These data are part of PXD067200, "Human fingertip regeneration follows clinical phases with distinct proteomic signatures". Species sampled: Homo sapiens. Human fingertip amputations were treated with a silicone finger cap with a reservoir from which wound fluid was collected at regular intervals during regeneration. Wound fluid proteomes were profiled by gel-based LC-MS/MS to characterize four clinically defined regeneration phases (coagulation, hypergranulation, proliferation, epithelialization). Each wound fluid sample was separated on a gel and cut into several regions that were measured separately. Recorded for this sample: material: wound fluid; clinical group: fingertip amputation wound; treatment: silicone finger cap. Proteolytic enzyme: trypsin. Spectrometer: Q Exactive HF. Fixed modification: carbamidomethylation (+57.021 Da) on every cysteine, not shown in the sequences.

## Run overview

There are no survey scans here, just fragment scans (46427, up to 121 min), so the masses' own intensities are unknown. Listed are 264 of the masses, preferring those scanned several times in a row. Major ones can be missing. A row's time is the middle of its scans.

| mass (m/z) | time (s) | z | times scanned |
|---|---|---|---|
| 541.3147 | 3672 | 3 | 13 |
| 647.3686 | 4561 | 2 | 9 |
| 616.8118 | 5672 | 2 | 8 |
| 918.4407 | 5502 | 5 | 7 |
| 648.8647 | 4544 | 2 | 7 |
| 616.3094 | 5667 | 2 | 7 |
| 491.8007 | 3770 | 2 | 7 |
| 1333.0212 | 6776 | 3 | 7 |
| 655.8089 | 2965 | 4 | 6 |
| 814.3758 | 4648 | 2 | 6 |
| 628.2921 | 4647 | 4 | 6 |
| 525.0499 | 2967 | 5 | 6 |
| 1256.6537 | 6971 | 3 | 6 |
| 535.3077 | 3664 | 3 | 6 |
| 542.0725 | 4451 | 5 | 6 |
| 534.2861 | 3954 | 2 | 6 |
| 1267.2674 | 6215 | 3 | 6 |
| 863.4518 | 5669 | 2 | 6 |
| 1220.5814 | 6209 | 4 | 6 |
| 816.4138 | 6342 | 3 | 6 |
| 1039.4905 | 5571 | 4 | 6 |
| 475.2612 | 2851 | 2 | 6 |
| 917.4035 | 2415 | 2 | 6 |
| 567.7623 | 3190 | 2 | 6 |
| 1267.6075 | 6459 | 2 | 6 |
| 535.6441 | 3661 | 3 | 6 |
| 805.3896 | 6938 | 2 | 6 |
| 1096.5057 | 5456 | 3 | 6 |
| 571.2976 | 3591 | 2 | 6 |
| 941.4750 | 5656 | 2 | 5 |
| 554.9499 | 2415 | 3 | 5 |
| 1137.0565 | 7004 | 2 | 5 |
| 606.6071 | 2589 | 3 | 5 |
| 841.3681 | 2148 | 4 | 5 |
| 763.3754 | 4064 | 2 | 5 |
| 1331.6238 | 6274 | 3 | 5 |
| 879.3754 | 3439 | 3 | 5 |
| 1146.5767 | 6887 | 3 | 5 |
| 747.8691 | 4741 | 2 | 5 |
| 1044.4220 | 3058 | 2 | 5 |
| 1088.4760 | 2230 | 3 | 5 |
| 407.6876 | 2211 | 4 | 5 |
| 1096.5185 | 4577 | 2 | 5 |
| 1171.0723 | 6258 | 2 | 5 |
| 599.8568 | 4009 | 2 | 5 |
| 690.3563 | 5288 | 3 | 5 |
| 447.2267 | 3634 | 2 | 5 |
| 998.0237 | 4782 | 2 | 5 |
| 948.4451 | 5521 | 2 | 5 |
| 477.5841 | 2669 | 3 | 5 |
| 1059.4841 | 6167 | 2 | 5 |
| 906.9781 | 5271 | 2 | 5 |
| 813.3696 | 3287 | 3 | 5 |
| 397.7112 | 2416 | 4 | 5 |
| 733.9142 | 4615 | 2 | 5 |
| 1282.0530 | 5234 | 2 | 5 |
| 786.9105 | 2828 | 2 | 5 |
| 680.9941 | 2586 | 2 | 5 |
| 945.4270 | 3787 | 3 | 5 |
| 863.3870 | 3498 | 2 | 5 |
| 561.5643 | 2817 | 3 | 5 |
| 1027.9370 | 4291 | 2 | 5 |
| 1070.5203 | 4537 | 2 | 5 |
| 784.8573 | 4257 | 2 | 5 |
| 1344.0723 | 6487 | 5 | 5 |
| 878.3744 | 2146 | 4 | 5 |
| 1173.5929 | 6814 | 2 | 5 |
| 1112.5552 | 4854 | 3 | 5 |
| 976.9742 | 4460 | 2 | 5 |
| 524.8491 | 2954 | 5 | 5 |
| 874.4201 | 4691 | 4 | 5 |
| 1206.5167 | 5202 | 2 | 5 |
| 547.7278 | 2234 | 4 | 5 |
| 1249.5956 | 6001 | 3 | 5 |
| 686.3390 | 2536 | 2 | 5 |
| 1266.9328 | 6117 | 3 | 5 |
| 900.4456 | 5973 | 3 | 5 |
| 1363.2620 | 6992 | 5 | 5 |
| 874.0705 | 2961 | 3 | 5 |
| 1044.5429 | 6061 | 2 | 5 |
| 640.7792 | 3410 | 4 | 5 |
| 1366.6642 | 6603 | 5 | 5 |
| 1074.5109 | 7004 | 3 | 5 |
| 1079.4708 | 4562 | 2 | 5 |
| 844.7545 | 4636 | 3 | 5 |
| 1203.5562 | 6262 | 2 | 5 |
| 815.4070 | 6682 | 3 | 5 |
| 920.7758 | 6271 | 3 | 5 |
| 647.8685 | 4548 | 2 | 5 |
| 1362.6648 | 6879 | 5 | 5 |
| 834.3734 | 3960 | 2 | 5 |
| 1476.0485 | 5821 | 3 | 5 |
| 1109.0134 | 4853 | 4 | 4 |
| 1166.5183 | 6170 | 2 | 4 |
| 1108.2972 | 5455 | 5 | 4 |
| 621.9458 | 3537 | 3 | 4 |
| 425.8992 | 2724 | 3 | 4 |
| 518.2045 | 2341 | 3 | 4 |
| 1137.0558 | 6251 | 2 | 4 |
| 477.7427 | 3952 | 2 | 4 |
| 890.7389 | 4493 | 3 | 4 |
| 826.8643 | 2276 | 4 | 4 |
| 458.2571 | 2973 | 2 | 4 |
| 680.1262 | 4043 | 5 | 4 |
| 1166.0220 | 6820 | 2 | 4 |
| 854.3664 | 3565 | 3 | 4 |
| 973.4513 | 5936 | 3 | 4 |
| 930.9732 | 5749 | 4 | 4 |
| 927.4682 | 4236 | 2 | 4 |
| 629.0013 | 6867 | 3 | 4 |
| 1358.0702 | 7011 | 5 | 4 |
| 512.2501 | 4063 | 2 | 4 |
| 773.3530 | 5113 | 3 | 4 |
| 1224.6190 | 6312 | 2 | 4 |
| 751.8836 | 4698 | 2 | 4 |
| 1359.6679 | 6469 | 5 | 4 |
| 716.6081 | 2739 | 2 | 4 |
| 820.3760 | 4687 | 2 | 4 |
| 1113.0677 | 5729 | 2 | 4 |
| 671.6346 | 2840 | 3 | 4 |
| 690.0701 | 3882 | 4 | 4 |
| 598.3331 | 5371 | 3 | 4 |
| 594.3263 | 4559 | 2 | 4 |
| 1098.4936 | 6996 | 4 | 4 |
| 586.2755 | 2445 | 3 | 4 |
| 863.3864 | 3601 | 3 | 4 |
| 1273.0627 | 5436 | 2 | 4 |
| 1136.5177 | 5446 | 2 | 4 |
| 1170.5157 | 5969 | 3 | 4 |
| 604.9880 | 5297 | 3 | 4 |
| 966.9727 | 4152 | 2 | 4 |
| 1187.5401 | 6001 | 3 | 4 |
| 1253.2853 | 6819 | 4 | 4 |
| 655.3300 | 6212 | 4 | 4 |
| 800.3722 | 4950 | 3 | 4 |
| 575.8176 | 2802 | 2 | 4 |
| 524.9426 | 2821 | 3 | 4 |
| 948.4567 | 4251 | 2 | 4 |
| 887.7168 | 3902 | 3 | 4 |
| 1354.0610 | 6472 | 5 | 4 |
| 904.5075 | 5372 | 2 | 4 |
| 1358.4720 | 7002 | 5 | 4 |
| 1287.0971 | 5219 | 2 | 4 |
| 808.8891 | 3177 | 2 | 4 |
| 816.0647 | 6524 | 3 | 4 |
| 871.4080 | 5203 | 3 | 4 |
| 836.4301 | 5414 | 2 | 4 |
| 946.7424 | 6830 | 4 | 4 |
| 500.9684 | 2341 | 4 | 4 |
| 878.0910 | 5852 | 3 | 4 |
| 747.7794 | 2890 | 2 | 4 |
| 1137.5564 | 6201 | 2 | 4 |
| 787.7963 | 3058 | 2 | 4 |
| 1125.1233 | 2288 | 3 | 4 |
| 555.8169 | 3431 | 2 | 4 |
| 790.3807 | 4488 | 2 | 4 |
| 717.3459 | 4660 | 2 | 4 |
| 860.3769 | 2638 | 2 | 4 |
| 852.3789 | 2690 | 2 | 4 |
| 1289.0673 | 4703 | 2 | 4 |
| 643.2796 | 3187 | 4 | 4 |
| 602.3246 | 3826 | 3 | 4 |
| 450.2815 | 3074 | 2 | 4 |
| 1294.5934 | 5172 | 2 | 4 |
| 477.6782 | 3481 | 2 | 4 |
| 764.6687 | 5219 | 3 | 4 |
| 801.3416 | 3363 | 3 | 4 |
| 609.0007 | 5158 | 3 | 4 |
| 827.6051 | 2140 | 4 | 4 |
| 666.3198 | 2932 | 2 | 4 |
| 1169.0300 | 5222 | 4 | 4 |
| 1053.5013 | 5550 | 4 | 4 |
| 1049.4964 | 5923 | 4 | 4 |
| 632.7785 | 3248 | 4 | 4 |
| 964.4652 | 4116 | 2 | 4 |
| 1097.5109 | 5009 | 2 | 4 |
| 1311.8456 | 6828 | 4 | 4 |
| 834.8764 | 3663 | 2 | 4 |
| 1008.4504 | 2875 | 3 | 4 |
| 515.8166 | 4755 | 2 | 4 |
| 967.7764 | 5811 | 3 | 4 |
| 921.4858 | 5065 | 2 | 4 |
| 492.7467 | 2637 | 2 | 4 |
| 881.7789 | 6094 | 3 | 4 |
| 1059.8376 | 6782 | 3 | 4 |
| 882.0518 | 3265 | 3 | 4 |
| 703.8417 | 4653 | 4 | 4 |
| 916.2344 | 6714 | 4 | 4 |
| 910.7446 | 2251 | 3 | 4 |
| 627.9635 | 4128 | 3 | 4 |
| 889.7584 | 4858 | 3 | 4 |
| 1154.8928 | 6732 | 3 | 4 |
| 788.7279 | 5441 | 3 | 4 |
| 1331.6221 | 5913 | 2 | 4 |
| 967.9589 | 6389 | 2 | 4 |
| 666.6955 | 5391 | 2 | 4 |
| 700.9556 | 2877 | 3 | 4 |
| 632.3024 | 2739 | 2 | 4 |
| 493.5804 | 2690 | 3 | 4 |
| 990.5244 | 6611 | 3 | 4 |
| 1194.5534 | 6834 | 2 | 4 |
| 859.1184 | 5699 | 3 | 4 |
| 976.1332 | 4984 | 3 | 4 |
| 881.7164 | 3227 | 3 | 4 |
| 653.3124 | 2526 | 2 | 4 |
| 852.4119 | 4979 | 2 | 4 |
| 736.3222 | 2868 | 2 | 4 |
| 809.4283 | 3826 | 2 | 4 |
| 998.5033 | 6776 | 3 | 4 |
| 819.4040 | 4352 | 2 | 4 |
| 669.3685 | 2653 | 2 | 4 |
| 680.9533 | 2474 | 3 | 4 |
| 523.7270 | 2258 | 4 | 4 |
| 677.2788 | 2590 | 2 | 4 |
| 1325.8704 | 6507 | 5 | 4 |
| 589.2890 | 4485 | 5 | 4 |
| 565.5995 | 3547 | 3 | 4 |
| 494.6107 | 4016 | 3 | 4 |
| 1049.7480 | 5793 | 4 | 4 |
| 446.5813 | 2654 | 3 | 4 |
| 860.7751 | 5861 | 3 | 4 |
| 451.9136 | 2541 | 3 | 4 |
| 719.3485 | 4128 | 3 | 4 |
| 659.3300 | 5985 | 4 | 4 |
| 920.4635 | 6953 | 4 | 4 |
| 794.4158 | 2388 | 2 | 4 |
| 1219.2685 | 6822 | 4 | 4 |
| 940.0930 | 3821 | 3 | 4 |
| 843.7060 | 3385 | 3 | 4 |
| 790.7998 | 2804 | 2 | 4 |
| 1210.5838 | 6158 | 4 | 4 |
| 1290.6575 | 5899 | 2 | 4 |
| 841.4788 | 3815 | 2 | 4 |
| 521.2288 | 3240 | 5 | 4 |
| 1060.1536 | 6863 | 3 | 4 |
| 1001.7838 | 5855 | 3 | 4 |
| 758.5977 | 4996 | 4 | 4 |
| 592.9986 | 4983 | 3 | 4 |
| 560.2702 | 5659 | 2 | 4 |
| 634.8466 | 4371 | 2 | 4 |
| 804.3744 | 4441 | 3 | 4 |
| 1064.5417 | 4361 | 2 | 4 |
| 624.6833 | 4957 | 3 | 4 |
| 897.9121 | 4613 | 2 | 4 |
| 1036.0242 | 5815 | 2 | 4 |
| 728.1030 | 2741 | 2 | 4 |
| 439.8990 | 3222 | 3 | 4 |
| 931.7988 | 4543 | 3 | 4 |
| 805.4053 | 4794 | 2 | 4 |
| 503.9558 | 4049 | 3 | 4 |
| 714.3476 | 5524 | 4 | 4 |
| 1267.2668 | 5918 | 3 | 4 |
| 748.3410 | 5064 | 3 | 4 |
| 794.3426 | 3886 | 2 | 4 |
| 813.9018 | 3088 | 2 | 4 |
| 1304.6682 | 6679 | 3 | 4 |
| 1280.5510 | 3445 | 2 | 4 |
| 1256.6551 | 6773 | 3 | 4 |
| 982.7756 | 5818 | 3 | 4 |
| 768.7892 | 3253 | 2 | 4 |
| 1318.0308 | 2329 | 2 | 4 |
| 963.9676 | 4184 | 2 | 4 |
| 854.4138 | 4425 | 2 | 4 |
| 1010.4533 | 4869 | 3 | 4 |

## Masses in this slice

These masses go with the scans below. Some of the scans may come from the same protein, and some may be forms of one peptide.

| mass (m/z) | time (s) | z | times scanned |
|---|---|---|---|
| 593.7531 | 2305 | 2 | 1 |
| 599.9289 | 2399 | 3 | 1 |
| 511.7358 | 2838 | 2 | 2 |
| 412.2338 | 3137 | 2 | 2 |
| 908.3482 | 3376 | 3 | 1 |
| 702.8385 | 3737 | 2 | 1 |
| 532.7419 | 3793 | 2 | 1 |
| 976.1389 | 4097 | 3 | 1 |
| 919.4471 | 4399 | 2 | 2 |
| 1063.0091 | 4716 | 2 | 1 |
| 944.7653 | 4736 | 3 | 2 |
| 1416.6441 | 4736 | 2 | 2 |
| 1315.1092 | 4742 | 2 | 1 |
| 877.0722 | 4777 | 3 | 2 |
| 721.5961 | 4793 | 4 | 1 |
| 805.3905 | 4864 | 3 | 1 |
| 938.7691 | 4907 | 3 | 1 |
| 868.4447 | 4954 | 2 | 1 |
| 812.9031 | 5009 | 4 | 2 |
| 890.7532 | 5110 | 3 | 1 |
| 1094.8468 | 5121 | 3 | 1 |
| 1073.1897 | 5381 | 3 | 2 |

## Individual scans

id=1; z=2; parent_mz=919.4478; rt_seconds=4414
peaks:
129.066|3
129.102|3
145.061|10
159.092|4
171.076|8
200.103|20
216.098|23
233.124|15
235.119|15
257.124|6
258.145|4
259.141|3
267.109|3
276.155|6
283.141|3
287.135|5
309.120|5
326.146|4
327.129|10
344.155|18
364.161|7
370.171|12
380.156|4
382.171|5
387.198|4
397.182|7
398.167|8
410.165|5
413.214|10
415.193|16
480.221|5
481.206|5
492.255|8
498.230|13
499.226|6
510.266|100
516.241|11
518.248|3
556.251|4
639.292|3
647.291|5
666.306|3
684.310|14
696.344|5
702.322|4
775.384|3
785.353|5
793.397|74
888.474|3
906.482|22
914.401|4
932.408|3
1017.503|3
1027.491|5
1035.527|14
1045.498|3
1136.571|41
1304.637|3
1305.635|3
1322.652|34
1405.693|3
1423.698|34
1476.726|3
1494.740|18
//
Possible peptides:
1) SGAQATWTELPWPHEK 99%
Source protein: Hemopexin (HPX, P02790)
Peak identities:
129.066	int. GA
129.102	y1-H2O
145.061	b2
159.092	immonium W
200.103	int. AQ
216.098	b3
235.119	int. PH
257.124	int. GAQ
258.145	y2-H2O
267.109	int. HE
276.155	y2
326.146	b4-H2O
327.129	b4-NH3
344.155	b4
364.161	int. PHE
387.198	a5
397.182	b5-H2O
398.167	b5-NH3
413.214	y3
415.193	b5
492.255	y4-H2O
498.230	b6-H2O
510.266	y4
516.241	b6
518.248	int. PWPH
647.291	int. PWPHE
684.310	b7-H2O
696.344	y5
702.322	b7
775.384	y6-H2O
785.353	b8-H2O
793.397	y6
888.474	y7-H2O
906.482	y7
914.401	b9-H2O
932.408	b9
1017.503	a10
1027.491	b10-H2O
1035.527	y8
1045.498	b10
1136.571	y9
1304.637	y10-H2O
1305.635	y10-NH3
1322.652	y10
1405.693	y11-H2O
1423.698	y11
1476.726	y12-H2O
1494.740	y12

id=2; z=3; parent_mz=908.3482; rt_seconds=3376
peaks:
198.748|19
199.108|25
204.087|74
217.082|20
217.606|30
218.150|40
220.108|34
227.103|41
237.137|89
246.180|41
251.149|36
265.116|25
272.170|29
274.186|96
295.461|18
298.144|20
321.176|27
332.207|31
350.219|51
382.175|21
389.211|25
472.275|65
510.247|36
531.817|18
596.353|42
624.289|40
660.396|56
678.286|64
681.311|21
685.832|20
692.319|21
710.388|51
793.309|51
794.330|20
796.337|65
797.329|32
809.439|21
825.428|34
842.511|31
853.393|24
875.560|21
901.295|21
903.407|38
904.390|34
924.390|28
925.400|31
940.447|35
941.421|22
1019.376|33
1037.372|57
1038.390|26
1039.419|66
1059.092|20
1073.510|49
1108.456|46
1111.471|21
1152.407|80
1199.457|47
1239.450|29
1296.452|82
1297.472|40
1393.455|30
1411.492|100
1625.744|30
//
Possible peptides:
1) HLVCNGDQDCLDGSDEDDCEDVR 99%
Source protein: Complement component C8 alpha chain (C8A, P07357)
Peak identities:
251.149	b2
274.186	y2
332.207	b3-H2O
350.219	b3
389.211	y3
510.247	b4
624.289	b5
678.286	y5
681.311	b6
793.309	y6
796.337	b7
924.390	b8
925.400	b8 isotope
1019.376	y8-H2O
1037.372	y8
1039.419	b9
1152.407	y9
1199.457	b10
1239.450	y10
1296.452	y11
1393.455	y12-H2O
1411.492	y12

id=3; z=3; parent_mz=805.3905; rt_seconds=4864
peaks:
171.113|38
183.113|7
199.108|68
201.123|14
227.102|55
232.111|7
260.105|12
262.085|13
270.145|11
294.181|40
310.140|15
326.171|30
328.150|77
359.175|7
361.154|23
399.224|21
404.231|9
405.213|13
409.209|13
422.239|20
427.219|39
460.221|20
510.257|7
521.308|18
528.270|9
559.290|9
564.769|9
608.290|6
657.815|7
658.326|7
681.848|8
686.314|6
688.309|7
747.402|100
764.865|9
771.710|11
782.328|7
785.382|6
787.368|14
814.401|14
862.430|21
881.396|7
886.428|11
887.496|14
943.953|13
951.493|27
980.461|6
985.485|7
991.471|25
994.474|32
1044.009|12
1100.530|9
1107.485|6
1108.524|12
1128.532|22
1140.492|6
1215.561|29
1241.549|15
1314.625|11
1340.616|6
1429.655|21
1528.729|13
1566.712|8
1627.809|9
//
Possible peptides:
1) TPEVTCVVVDVSHEDPEVQFK 99%
Source protein: Immunoglobulin heavy constant gamma 3 (IGHG3, P01860)
Peak identities:
171.113	a2
183.113	int. VT-H2O
199.108	b2
201.123	int. VT
227.102	int. PE
232.111	int. CV-CO
260.105	int. CV
262.085	int. TC
294.181	y2
310.140	b3-H2O
326.171	int. PEV
328.150	b3
359.175	int. CVV
361.154	int. VTC
399.224	a4
404.231	y3-H2O
405.213	y3-NH3
409.209	b4-H2O
422.239	y3
427.219	b4
460.221	int. VTCV
510.257	b5-H2O
521.308	y4
528.270	b5
564.769	y9++
608.290	y10++
657.815	y11++
686.314	int. PEVTCV
747.402	y6
764.865	y13++
771.710	y20+++
787.368	b7
814.401	y14++
862.430	y7
886.428	b8
943.953	y16++
991.471	y8
994.474	y17++
1044.009	y18++
1100.530	b10
1108.524	y19++
1128.532	y9
1215.561	y10
1314.625	y11
1429.655	y12
1528.729	y13
1627.809	y14

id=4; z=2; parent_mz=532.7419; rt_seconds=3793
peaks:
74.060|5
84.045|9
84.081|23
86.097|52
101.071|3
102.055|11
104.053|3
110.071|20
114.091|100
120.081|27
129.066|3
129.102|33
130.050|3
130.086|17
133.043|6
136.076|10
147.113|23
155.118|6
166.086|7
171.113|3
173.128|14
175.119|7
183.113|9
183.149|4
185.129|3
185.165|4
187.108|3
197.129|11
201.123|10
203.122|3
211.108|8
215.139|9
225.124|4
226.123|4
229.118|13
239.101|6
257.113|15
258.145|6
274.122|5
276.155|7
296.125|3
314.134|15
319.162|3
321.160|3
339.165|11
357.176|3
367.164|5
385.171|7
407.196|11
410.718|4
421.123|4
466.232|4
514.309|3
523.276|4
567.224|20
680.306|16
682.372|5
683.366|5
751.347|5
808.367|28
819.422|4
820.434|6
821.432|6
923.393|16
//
Possible peptides:
1) [+42.0106]-VDGALCMEK 85%
2) something unlisted 15%
Source protein: Hemopexin (HPX, P02790)
Peak identities:
84.045	immonium E-H2O
84.081	immonium K-NH3
86.097	immonium L/I
101.071	int. GA-CO
102.055	immonium E
104.053	immonium M
114.091	a1
129.066	int. GA
129.102	y1-H2O
130.086	y1-NH3
133.043	immonium C(cam)
147.113	y1
185.129	int. AL
229.118	a2
239.101	b2-H2O
257.113	b2
258.145	y2-H2O
274.122	int. LC
276.155	y2
296.125	b3-H2O
314.134	b3
357.176	a4
367.164	b4-H2O
385.171	b4
407.196	y3
421.123	int. CME
567.224	y4
680.306	y5
751.347	y6
808.367	y7
923.393	y8

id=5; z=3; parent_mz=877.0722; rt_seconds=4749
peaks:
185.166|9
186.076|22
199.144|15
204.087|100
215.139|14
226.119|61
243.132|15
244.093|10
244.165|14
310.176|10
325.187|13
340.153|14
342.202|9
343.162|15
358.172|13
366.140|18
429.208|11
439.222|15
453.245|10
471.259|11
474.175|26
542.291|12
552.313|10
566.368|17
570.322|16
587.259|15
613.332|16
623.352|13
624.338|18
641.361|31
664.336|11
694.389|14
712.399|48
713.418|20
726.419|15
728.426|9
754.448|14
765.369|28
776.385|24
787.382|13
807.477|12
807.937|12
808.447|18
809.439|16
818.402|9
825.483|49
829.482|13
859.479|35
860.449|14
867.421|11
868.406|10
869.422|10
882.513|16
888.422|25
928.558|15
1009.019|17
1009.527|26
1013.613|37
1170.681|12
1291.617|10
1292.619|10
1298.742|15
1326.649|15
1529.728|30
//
Possible peptides: no peptide assigned

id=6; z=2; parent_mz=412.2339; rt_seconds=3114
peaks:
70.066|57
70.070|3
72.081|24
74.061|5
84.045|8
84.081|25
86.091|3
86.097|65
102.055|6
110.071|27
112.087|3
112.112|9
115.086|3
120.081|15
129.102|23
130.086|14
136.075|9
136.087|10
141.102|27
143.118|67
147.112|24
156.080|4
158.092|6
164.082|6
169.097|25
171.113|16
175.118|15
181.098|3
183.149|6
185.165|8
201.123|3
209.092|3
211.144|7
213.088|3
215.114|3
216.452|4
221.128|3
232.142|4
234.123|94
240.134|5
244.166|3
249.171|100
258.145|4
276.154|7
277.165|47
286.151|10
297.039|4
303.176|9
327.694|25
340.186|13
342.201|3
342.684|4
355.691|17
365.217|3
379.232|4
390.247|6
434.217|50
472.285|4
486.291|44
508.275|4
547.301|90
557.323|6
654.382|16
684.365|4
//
Possible peptides:
1) [+26.0157]-LHIMAGR 85%
2) something unlisted 15%
Source protein: Hemopexin (HPX, P02790) (or a close relative)
Peak identities:
86.097	immonium L/I
110.071	immonium H
112.087	immonium R-NH3
112.112	a1
158.092	y1-NH3
175.118	y1
215.114	y2-NH3
232.142	y2
249.171	a2
277.165	b2
286.151	y3-NH3
303.176	y3
342.684	y6++
390.247	b3
434.217	y4
547.301	y5
684.365	y6

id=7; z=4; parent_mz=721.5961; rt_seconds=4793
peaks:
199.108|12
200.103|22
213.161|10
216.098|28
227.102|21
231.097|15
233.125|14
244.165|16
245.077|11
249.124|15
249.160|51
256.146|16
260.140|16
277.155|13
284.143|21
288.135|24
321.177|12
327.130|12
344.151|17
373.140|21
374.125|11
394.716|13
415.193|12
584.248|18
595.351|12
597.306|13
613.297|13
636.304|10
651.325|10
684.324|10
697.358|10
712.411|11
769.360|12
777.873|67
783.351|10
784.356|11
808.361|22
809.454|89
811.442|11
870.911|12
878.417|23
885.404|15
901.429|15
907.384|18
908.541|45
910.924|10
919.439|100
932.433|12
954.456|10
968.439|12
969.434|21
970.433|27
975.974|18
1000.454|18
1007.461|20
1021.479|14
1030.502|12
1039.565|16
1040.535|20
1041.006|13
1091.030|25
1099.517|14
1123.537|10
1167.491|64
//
Possible peptides: unidentified

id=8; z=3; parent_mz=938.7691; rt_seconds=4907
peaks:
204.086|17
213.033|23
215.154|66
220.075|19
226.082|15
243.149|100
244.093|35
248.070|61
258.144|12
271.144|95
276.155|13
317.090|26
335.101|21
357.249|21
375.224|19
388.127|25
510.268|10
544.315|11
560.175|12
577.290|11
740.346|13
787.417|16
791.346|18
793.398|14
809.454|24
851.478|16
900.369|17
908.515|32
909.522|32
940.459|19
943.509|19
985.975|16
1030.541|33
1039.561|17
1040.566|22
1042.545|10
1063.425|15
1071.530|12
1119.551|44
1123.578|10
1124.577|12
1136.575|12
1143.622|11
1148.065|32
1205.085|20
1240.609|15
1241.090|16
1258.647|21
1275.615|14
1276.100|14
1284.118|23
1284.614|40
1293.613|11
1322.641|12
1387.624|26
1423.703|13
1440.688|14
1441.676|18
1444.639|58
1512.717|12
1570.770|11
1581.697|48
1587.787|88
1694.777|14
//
Possible peptides:
1) SCSANGPGLYLIHGPNLYCYSDVEK 99%
Source protein: Hemopexin (HPX, P02790)
Peak identities:
220.075	a2
248.070	b2
258.144	y2-H2O
276.155	y2
317.090	b3-H2O
335.101	b3
375.224	y3
388.127	b4-H2O
544.315	int. PGLYL
560.175	b6-NH3
577.290	y5
740.346	y6
791.346	y13++
900.369	y7
985.975	y16++
1063.425	y8
1119.551	y19++
1148.065	y20++
1205.085	y21++
1240.609	y22++
1275.615	y23-NH3++
1284.118	y23++
1284.614	y23++ isotope
1387.624	y11
1444.639	y12
1581.697	y13
1694.777	y14

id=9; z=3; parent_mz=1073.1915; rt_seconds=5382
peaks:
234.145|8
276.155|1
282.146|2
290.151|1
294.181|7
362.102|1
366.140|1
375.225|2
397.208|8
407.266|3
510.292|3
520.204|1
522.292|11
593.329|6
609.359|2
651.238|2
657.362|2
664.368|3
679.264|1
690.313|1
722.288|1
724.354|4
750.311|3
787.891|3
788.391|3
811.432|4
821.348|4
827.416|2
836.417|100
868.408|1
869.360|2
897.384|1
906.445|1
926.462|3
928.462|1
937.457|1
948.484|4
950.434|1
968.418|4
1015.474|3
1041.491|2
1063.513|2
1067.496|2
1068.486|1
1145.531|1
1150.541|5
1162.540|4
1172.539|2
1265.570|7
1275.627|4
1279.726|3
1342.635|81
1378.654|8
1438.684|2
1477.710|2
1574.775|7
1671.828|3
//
Possible peptides:
1) MIELIM[+15.9949]NEIMDHGPPVNWEDIAGVEFAK as its M+3 isotope 20%
2) MIELIMNEIM[+15.9949]DHGPPVNWEDIAGVEFAK as its M+3 isotope 20%
3) M[+15.9949]IELIMNEIMDHGPPVNWEDIAGVEFAK as its M+3 isotope 15%
4) something unlisted 45%
The doubt is over which residue is modified.
Source protein: Fidgetin-like protein 1 (FIGNL1, Q6PIW4), if the peptide is right
Peak identities (best match):
294.181	int. PPV
593.329	y5
787.891	y14++
788.391	y14++ isotope
827.416	y15-H2O++
836.417	y15++
926.462	b8-CH4SO
1378.654	y12
1477.710	y13
1574.775	y14
1671.828	y15

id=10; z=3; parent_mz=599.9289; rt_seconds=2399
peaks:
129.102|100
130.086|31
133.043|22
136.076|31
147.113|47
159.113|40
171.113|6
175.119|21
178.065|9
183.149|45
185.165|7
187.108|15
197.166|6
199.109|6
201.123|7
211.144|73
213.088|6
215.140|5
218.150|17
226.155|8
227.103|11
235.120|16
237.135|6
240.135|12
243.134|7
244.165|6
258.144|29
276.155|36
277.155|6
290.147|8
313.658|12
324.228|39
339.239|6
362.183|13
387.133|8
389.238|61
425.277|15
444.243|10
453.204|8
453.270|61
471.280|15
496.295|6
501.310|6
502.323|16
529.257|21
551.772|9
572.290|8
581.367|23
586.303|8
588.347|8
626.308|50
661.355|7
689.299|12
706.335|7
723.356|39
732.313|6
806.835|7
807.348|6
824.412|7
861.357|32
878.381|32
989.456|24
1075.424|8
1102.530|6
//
Possible peptides:
1) CPEPKSCDTPPPCPR 90%
Source protein: Immunoglobulin heavy constant gamma 3 (IGHG3, P01860)
Peak identities:
133.043	a1
175.119	y1
313.658	y5++
362.183	y6++
387.133	b3
529.257	y4
626.308	y5
706.335	y12++
723.356	y6
824.412	y7
1075.424	b9

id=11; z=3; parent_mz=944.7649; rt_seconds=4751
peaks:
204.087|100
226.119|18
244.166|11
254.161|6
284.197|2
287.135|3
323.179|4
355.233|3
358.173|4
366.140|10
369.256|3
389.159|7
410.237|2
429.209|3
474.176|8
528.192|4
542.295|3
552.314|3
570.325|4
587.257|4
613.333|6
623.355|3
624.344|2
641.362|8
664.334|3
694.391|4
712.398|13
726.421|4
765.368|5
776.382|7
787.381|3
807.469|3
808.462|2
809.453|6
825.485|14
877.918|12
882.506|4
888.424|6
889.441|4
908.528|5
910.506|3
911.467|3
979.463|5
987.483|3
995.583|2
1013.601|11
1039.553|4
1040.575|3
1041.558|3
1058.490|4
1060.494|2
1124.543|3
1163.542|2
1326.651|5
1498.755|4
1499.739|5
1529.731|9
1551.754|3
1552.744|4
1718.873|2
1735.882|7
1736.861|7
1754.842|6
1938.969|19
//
Possible peptides:
1) ALPQPQN[+1095.3966]VTSLLGCTH as its M+1 isotope 90%
Source protein: Hemopexin (HPX, P02790)
Peak identities:
204.087	ox HexNAc
226.119	int. PQ
284.197	int. LLG
366.140	ox HexHexNAc
410.237	b4
474.176	y4
528.192	ox Hex2HexNAc
587.257	y5
776.382	y14++
787.381	y7
888.424	y8
987.483	y9
1326.651	y12
1551.754	y14
1735.882	Y0
1938.969	Y1

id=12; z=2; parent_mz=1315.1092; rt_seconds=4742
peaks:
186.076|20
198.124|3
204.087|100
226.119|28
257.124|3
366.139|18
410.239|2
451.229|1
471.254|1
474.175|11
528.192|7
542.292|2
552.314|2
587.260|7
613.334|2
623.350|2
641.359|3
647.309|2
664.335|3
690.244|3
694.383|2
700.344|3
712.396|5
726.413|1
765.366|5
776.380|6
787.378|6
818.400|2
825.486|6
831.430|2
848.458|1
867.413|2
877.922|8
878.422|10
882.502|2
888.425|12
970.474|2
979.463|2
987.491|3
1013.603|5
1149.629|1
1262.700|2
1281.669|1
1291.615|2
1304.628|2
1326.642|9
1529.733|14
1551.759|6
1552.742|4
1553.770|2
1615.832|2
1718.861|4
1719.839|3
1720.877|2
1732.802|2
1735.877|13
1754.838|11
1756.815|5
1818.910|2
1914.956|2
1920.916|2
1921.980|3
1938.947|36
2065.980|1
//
Possible peptides:
1) ALPQPQN[+892.3172]VTSLLGCTH as its M+1 isotope 90%
Source protein: Hemopexin (HPX, P02790)
Peak identities:
186.076	ox HexNAc-H2O
198.124	int. PQ-CO
204.087	ox HexNAc
226.119	int. PQ
257.124	y2
366.139	ox HexHexNAc
410.239	b4
451.229	int. PQPQ
474.175	y4
528.192	ox Hex2HexNAc
587.260	y5
700.344	y6
776.380	y14++
787.378	y7
831.430	b8-NH3
848.458	b8
888.425	y8
987.491	y9
1149.629	b11
1262.700	b12
1326.642	y12
1551.759	y14
1735.877	Y0
1938.947	Y1

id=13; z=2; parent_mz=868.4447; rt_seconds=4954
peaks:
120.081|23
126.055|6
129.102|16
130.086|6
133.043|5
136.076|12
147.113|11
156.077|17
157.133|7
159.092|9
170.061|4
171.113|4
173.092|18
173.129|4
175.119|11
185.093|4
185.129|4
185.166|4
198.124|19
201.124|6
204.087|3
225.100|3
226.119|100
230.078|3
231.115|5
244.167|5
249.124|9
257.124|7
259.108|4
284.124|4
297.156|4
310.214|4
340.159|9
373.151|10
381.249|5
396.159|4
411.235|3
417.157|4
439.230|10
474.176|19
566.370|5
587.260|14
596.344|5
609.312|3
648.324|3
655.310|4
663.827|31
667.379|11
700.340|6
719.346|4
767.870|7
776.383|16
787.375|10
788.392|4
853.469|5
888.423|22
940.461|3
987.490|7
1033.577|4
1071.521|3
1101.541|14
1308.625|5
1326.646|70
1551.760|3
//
Possible peptides:
1) ALPQPQNVTSLLGCTH 99%
Source protein: Hemopexin (HPX, P02790)
Peak identities:
133.043	immonium C(cam)
156.077	y1
157.133	a2
171.113	int. LG
173.129	int. VT-CO
185.129	b2
198.124	int. PQ-CO
201.124	int. VT
226.119	int. PQ
257.124	y2
340.159	int. PQN
417.157	y3
439.230	int. PQNV
474.176	y4
587.260	y5
655.310	y12-NH3++
663.827	y12++
700.340	y6
719.346	y13-NH3++
767.870	y14-NH3++
776.383	y14++
787.375	y7
888.423	y8
987.490	y9
1101.541	y10
1308.625	y12-H2O
1326.646	y12
1551.760	y14

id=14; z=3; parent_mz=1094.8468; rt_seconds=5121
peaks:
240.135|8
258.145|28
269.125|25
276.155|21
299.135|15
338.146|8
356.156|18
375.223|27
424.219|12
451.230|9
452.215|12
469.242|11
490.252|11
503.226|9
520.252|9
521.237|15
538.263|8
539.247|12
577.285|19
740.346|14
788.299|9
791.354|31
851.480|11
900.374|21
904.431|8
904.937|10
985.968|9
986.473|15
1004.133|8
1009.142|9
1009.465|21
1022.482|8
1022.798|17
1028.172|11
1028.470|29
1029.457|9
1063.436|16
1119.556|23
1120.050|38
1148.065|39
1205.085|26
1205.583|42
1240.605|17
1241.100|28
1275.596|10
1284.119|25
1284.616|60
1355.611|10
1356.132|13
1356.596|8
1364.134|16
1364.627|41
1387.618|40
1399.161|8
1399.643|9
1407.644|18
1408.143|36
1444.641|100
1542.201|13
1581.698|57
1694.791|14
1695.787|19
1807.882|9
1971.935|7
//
Relative to scan 8, the neutral mass is about 468.23 Da heavier. Recurring here: scan 8's y13++, y14, y16++, y19++, y20++, y21++, y22++ and y23++.
Possible peptides:
1) SLGPNSCSANGPGLYLIHGPNLYCYSDVEK 99%
Source protein: Hemopexin (HPX, P02790)
Peak identities:
240.135	b3-H2O
258.145	b3
269.125	int. GPN
276.155	y2
299.135	int. PNS
356.156	int. GPNS
375.223	y3
451.230	b5-H2O
452.215	b5-NH3
469.242	b5
490.252	y4
538.263	b6-H2O
539.247	b6-NH3
577.285	y5
740.346	y6
791.354	y13++
900.374	y7
904.431	y15++
904.937	y15++ isotope
985.968	y16++
986.473	y16++ isotope
1063.436	y8
1119.556	y19++
1120.050	y19++ isotope
1148.065	y20++
1205.085	y21++
1205.583	y21++ isotope
1240.605	y22++
1241.100	y22++ isotope
1275.596	y23-NH3++
1284.119	y23++
1284.616	y23++ isotope
1355.611	y24-NH3++
1364.134	y24++
1364.627	y24++ isotope
1387.618	y11
1407.644	y25++
1408.143	y25++ isotope
1444.641	y12
1581.698	y13
1694.791	y14
1695.787	y14 isotope
1807.882	y15

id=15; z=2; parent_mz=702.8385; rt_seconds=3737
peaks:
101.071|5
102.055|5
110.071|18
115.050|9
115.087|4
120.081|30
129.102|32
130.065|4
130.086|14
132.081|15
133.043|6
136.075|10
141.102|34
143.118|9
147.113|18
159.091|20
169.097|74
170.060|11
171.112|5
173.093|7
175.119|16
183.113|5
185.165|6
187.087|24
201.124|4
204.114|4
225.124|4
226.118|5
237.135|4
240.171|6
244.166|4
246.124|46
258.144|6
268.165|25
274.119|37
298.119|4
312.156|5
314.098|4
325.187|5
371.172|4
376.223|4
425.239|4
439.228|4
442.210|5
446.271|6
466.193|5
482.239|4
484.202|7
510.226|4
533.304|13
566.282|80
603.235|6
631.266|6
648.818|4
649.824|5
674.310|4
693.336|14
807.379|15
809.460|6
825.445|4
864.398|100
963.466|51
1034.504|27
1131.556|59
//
Possible peptides:
1) SWPAVGNCSSALR 99%
Source protein: Hemopexin (HPX, P02790)
Peak identities:
133.043	immonium C(cam)
141.102	int. PA-CO
143.118	int. AV-CO
159.091	immonium W
169.097	int. PA
171.112	int. AV
175.119	y1
246.124	a2
268.165	int. PAV
274.119	b2
325.187	int. PAVG
371.172	b3
439.228	int. PAVGN
442.210	b4
446.271	y4
482.239	y9++
533.304	y5
566.282	y11++
693.336	y6
807.379	y7
864.398	y8
963.466	y9
1034.504	y10
1131.556	y11

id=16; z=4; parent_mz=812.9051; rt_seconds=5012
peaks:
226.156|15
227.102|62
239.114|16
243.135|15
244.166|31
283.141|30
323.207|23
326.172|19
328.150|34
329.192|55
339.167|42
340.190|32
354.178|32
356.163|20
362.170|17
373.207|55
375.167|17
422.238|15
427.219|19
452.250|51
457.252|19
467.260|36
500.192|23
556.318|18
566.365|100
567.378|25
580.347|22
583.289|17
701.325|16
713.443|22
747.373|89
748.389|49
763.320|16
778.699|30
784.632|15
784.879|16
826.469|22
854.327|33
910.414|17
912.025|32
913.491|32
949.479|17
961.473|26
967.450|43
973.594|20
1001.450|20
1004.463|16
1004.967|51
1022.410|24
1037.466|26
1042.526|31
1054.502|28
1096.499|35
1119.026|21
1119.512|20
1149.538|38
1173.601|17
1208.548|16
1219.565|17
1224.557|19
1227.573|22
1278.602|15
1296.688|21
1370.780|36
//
Possible peptides: no confident match

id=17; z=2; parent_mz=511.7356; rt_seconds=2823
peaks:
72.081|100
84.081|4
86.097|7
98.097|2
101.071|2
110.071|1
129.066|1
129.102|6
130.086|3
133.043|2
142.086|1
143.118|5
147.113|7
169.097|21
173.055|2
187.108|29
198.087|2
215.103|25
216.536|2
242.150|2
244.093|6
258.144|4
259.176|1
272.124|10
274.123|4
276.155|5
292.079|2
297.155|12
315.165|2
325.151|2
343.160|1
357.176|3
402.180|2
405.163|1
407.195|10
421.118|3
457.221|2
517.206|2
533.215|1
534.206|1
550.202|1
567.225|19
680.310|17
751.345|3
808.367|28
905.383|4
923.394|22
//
Compared with scan 4, this peptide measures about 42.01 Da lighter. Shared peaks include scan 4's y1, y2, y3, y4, y5, y6, y7 and y8. Moved by the same mass: scan 4's b2 to 215.103, b3 to 272.124, b4 to 343.160.
Possible peptides:
1) VDGALCMEK 99%
Source protein: Hemopexin (HPX, P02790)
Peak identities:
72.081	immonium V
84.081	immonium K-NH3
86.097	immonium L/I
101.071	int. GA-CO
129.066	int. GA
129.102	y1-H2O
130.086	y1-NH3
133.043	immonium C(cam)
147.113	y1
173.055	int. DG
187.108	a2
215.103	b2
242.150	int. GAL
244.093	int. DGA
258.144	y2-H2O
272.124	b3
274.123	int. LC
276.155	y2
292.079	int. CM
315.165	a4
325.151	b4-H2O
343.160	b4
357.176	int. DGAL
402.180	int. GALC
405.163	int. LCM
407.195	y3
421.118	int. CME
534.206	int. LCME
550.202	y4-NH3
567.225	y4
680.310	y5
751.345	y6
808.367	y7
905.383	y8-H2O
923.394	y8

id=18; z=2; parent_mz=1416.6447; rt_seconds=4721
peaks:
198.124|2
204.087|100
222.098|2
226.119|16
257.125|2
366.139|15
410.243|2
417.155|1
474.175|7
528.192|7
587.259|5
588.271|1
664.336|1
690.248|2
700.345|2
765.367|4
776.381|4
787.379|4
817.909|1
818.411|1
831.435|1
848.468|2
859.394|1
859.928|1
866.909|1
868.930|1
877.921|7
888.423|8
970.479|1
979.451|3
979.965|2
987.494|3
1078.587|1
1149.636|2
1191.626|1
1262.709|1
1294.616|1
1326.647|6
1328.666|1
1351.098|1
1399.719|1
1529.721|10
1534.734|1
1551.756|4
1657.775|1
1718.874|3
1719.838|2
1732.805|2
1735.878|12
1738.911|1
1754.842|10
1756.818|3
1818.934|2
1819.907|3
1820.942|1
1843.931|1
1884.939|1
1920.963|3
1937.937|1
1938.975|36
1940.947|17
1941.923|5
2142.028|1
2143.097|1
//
Possible peptides:
1) ALPQPQN[+1095.3966]VTSLLGCTH as its M+1 isotope 90%
Source protein: Hemopexin (HPX, P02790)
Peak identities:
198.124	int. PQ-CO
204.087	ox HexNAc
226.119	int. PQ
257.125	y2
366.139	ox HexHexNAc
410.243	b4
417.155	y3
474.175	y4
528.192	ox Hex2HexNAc
587.259	y5
700.345	y6
776.381	y14++
787.379	y7
831.435	b8-NH3
848.468	b8
888.423	y8
987.494	y9
1149.636	b11
1262.709	b12
1326.647	y12
1534.734	y14-NH3
1551.756	y14
1735.878	Y0
1938.975	Y1
2142.028	Y2

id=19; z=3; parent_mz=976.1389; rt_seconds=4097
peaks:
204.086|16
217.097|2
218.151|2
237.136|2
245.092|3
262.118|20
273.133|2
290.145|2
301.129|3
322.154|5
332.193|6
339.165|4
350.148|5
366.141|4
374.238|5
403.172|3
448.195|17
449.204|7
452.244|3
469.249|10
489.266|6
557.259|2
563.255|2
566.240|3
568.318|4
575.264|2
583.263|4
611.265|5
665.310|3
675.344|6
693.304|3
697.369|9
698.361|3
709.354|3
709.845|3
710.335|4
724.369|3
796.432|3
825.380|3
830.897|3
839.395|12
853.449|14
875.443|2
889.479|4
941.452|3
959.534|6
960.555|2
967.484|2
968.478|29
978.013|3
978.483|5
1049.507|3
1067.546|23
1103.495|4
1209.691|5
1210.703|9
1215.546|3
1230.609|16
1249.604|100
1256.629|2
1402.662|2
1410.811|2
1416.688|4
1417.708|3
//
Possible peptides:
1) VDVSHEDPEVQFKWYVDGVEVHNAK 90%
Source protein: Immunoglobulin heavy constant gamma 3 (IGHG3, P01860)
Peak identities:
218.151	y2
332.193	y3
469.249	y4
568.318	y5
697.369	y6
796.432	y7
853.449	y8
968.478	y9
1067.546	y10
1230.609	y11
1416.688	y12

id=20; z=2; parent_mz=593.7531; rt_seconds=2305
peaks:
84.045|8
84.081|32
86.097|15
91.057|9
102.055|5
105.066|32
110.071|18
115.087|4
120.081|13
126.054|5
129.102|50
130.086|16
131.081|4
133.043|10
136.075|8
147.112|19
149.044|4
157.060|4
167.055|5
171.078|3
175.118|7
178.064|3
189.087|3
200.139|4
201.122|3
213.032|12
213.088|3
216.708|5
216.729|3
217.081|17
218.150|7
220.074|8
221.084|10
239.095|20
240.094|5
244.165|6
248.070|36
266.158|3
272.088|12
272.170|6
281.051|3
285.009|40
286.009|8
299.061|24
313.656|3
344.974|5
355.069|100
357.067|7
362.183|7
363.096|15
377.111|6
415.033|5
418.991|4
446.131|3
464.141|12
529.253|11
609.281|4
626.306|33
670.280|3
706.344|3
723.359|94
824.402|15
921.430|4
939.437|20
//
Against scan 10, this peptide measures about 611.27 Da lighter. Shared peaks include scan 10's y1, y4, y5, y5++, y6, y6++ and y7. Shifted by that mass: scan 10's b9 to 464.141 (b4 here).
Possible peptides:
1) SCDTPPPCPR 99%
Source protein: Immunoglobulin heavy constant gamma 3 (IGHG3, P01860)
Peak identities:
133.043	immonium C(cam)
175.118	y1
220.074	a2
248.070	b2
272.170	y2
313.656	y5++
362.183	y6++
363.096	b3
377.111	int. CDT
446.131	b4-H2O
464.141	b4
529.253	y4
609.281	y5-NH3
626.306	y5
723.359	y6
824.402	y7
921.430	y8-H2O
939.437	y8

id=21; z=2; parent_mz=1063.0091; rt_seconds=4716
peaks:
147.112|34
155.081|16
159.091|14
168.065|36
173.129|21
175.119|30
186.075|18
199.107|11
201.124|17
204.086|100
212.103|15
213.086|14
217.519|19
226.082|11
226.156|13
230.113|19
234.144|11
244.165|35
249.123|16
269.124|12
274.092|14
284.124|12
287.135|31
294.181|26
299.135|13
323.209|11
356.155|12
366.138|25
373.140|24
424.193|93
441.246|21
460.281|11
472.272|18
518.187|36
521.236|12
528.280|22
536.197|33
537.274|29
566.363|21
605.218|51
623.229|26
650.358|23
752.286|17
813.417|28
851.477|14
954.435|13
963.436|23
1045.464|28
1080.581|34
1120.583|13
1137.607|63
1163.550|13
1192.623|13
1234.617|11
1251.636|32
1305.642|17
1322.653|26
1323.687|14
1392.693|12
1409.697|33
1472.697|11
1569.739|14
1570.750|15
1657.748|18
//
Against scan 14, this peptide measures about 1157.51 Da lighter. Shifted by that mass: that scan's y13 to 424.193 (y4 here), y14 to 537.274 (y5 here), y15 to 650.358 (y6 here).
Possible peptides:
1) SLGPNSCSANGPGLYLIHGPN 99%
Source protein: Hemopexin (HPX, P02790)
Peak identities:
173.129	a2
201.124	b2
212.103	y2-H2O
213.086	y2-NH3
230.113	y2
269.124	y3-H2O
287.135	y3
299.135	int. PNS
356.155	int. GPNS
424.193	y4
537.274	y5
650.358	y6
813.417	y7
954.435	y19-NH3++
1080.581	y10
1120.583	y11-NH3
1137.607	y11
1234.617	y12-NH3
1251.636	y12
1305.642	y13-NH3
1392.693	y14-NH3
1409.697	y14
1569.739	y15
1570.750	b16-H2O

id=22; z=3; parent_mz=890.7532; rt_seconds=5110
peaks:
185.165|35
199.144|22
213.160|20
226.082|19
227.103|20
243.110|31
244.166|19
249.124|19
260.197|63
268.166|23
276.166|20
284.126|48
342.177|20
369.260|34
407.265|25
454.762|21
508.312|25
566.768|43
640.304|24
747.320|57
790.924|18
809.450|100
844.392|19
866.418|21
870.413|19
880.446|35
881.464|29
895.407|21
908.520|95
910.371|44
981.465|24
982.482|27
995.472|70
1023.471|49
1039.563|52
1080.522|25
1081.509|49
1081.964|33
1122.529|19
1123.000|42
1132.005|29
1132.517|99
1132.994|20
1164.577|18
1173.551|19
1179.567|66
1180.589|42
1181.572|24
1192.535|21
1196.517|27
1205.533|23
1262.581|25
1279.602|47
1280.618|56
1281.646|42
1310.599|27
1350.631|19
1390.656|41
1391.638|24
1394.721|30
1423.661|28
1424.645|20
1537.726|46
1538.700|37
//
Possible peptides: unidentified

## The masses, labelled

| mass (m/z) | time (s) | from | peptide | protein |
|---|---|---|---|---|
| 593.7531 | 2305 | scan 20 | SCDTPPPCPR | IGHG3 |
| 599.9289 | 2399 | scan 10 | CPEPKSCDTPPPCPR | IGHG3 |
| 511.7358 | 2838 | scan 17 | VDGALCMEK | HPX |
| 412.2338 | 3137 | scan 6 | [+26.0157]-LHIMAGR | HPX (or a close relative) |
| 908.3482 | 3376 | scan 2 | HLVCNGDQDCLDGSDEDDCEDVR | C8A |
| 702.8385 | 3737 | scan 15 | SWPAVGNCSSALR | HPX |
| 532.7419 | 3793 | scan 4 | [+42.0106]-VDGALCMEK | HPX |
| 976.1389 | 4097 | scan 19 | VDVSHEDPEVQFKWYVDGVEVHNAK | IGHG3 |
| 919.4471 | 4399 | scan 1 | SGAQATWTELPWPHEK | HPX |
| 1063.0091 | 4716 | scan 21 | SLGPNSCSANGPGLYLIHGPN | HPX |
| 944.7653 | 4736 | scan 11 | ALPQPQN[+1095.3966]VTSLLGCTH as its M+1 isotope | HPX |
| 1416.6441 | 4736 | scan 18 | ALPQPQN[+1095.3966]VTSLLGCTH as its M+1 isotope | HPX |
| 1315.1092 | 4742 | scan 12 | ALPQPQN[+892.3172]VTSLLGCTH as its M+1 isotope | HPX |
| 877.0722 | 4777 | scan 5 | unassigned | - |
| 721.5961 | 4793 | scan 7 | unassigned | - |
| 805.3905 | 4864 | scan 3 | TPEVTCVVVDVSHEDPEVQFK | IGHG3 |
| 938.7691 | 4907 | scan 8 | SCSANGPGLYLIHGPNLYCYSDVEK | HPX |
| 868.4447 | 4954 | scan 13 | ALPQPQNVTSLLGCTH | HPX |
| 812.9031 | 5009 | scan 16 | unassigned | - |
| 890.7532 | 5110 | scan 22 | unassigned | - |
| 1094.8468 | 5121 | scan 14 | SLGPNSCSANGPGLYLIHGPNLYCYSDVEK | HPX |
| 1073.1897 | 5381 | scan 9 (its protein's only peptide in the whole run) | MIELIM[+15.9949]NEIMDHGPPVNWEDIAGVEFAK as its M+3 isotope (only a guess) | FIGNL1, if the peptide is right (rests on one peptide) |

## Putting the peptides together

- Scans 1, 4, 6, 8, 11, 12, 13, 14, 15, 17, 18 and 21: 8 peptides of Hemopexin (HPX, P02790). These scans cover residues 181-193, 372-378, 387-441 and 447-462 of its 462 residues. 1 of the peptides could also come from a close relative.
- Scans 3, 10, 19 and 20: 4 peptides of Immunoglobulin heavy constant gamma 3 (IGHG3, P01860). These scans cover residues 114-128 and 186-218 of its 446 residues.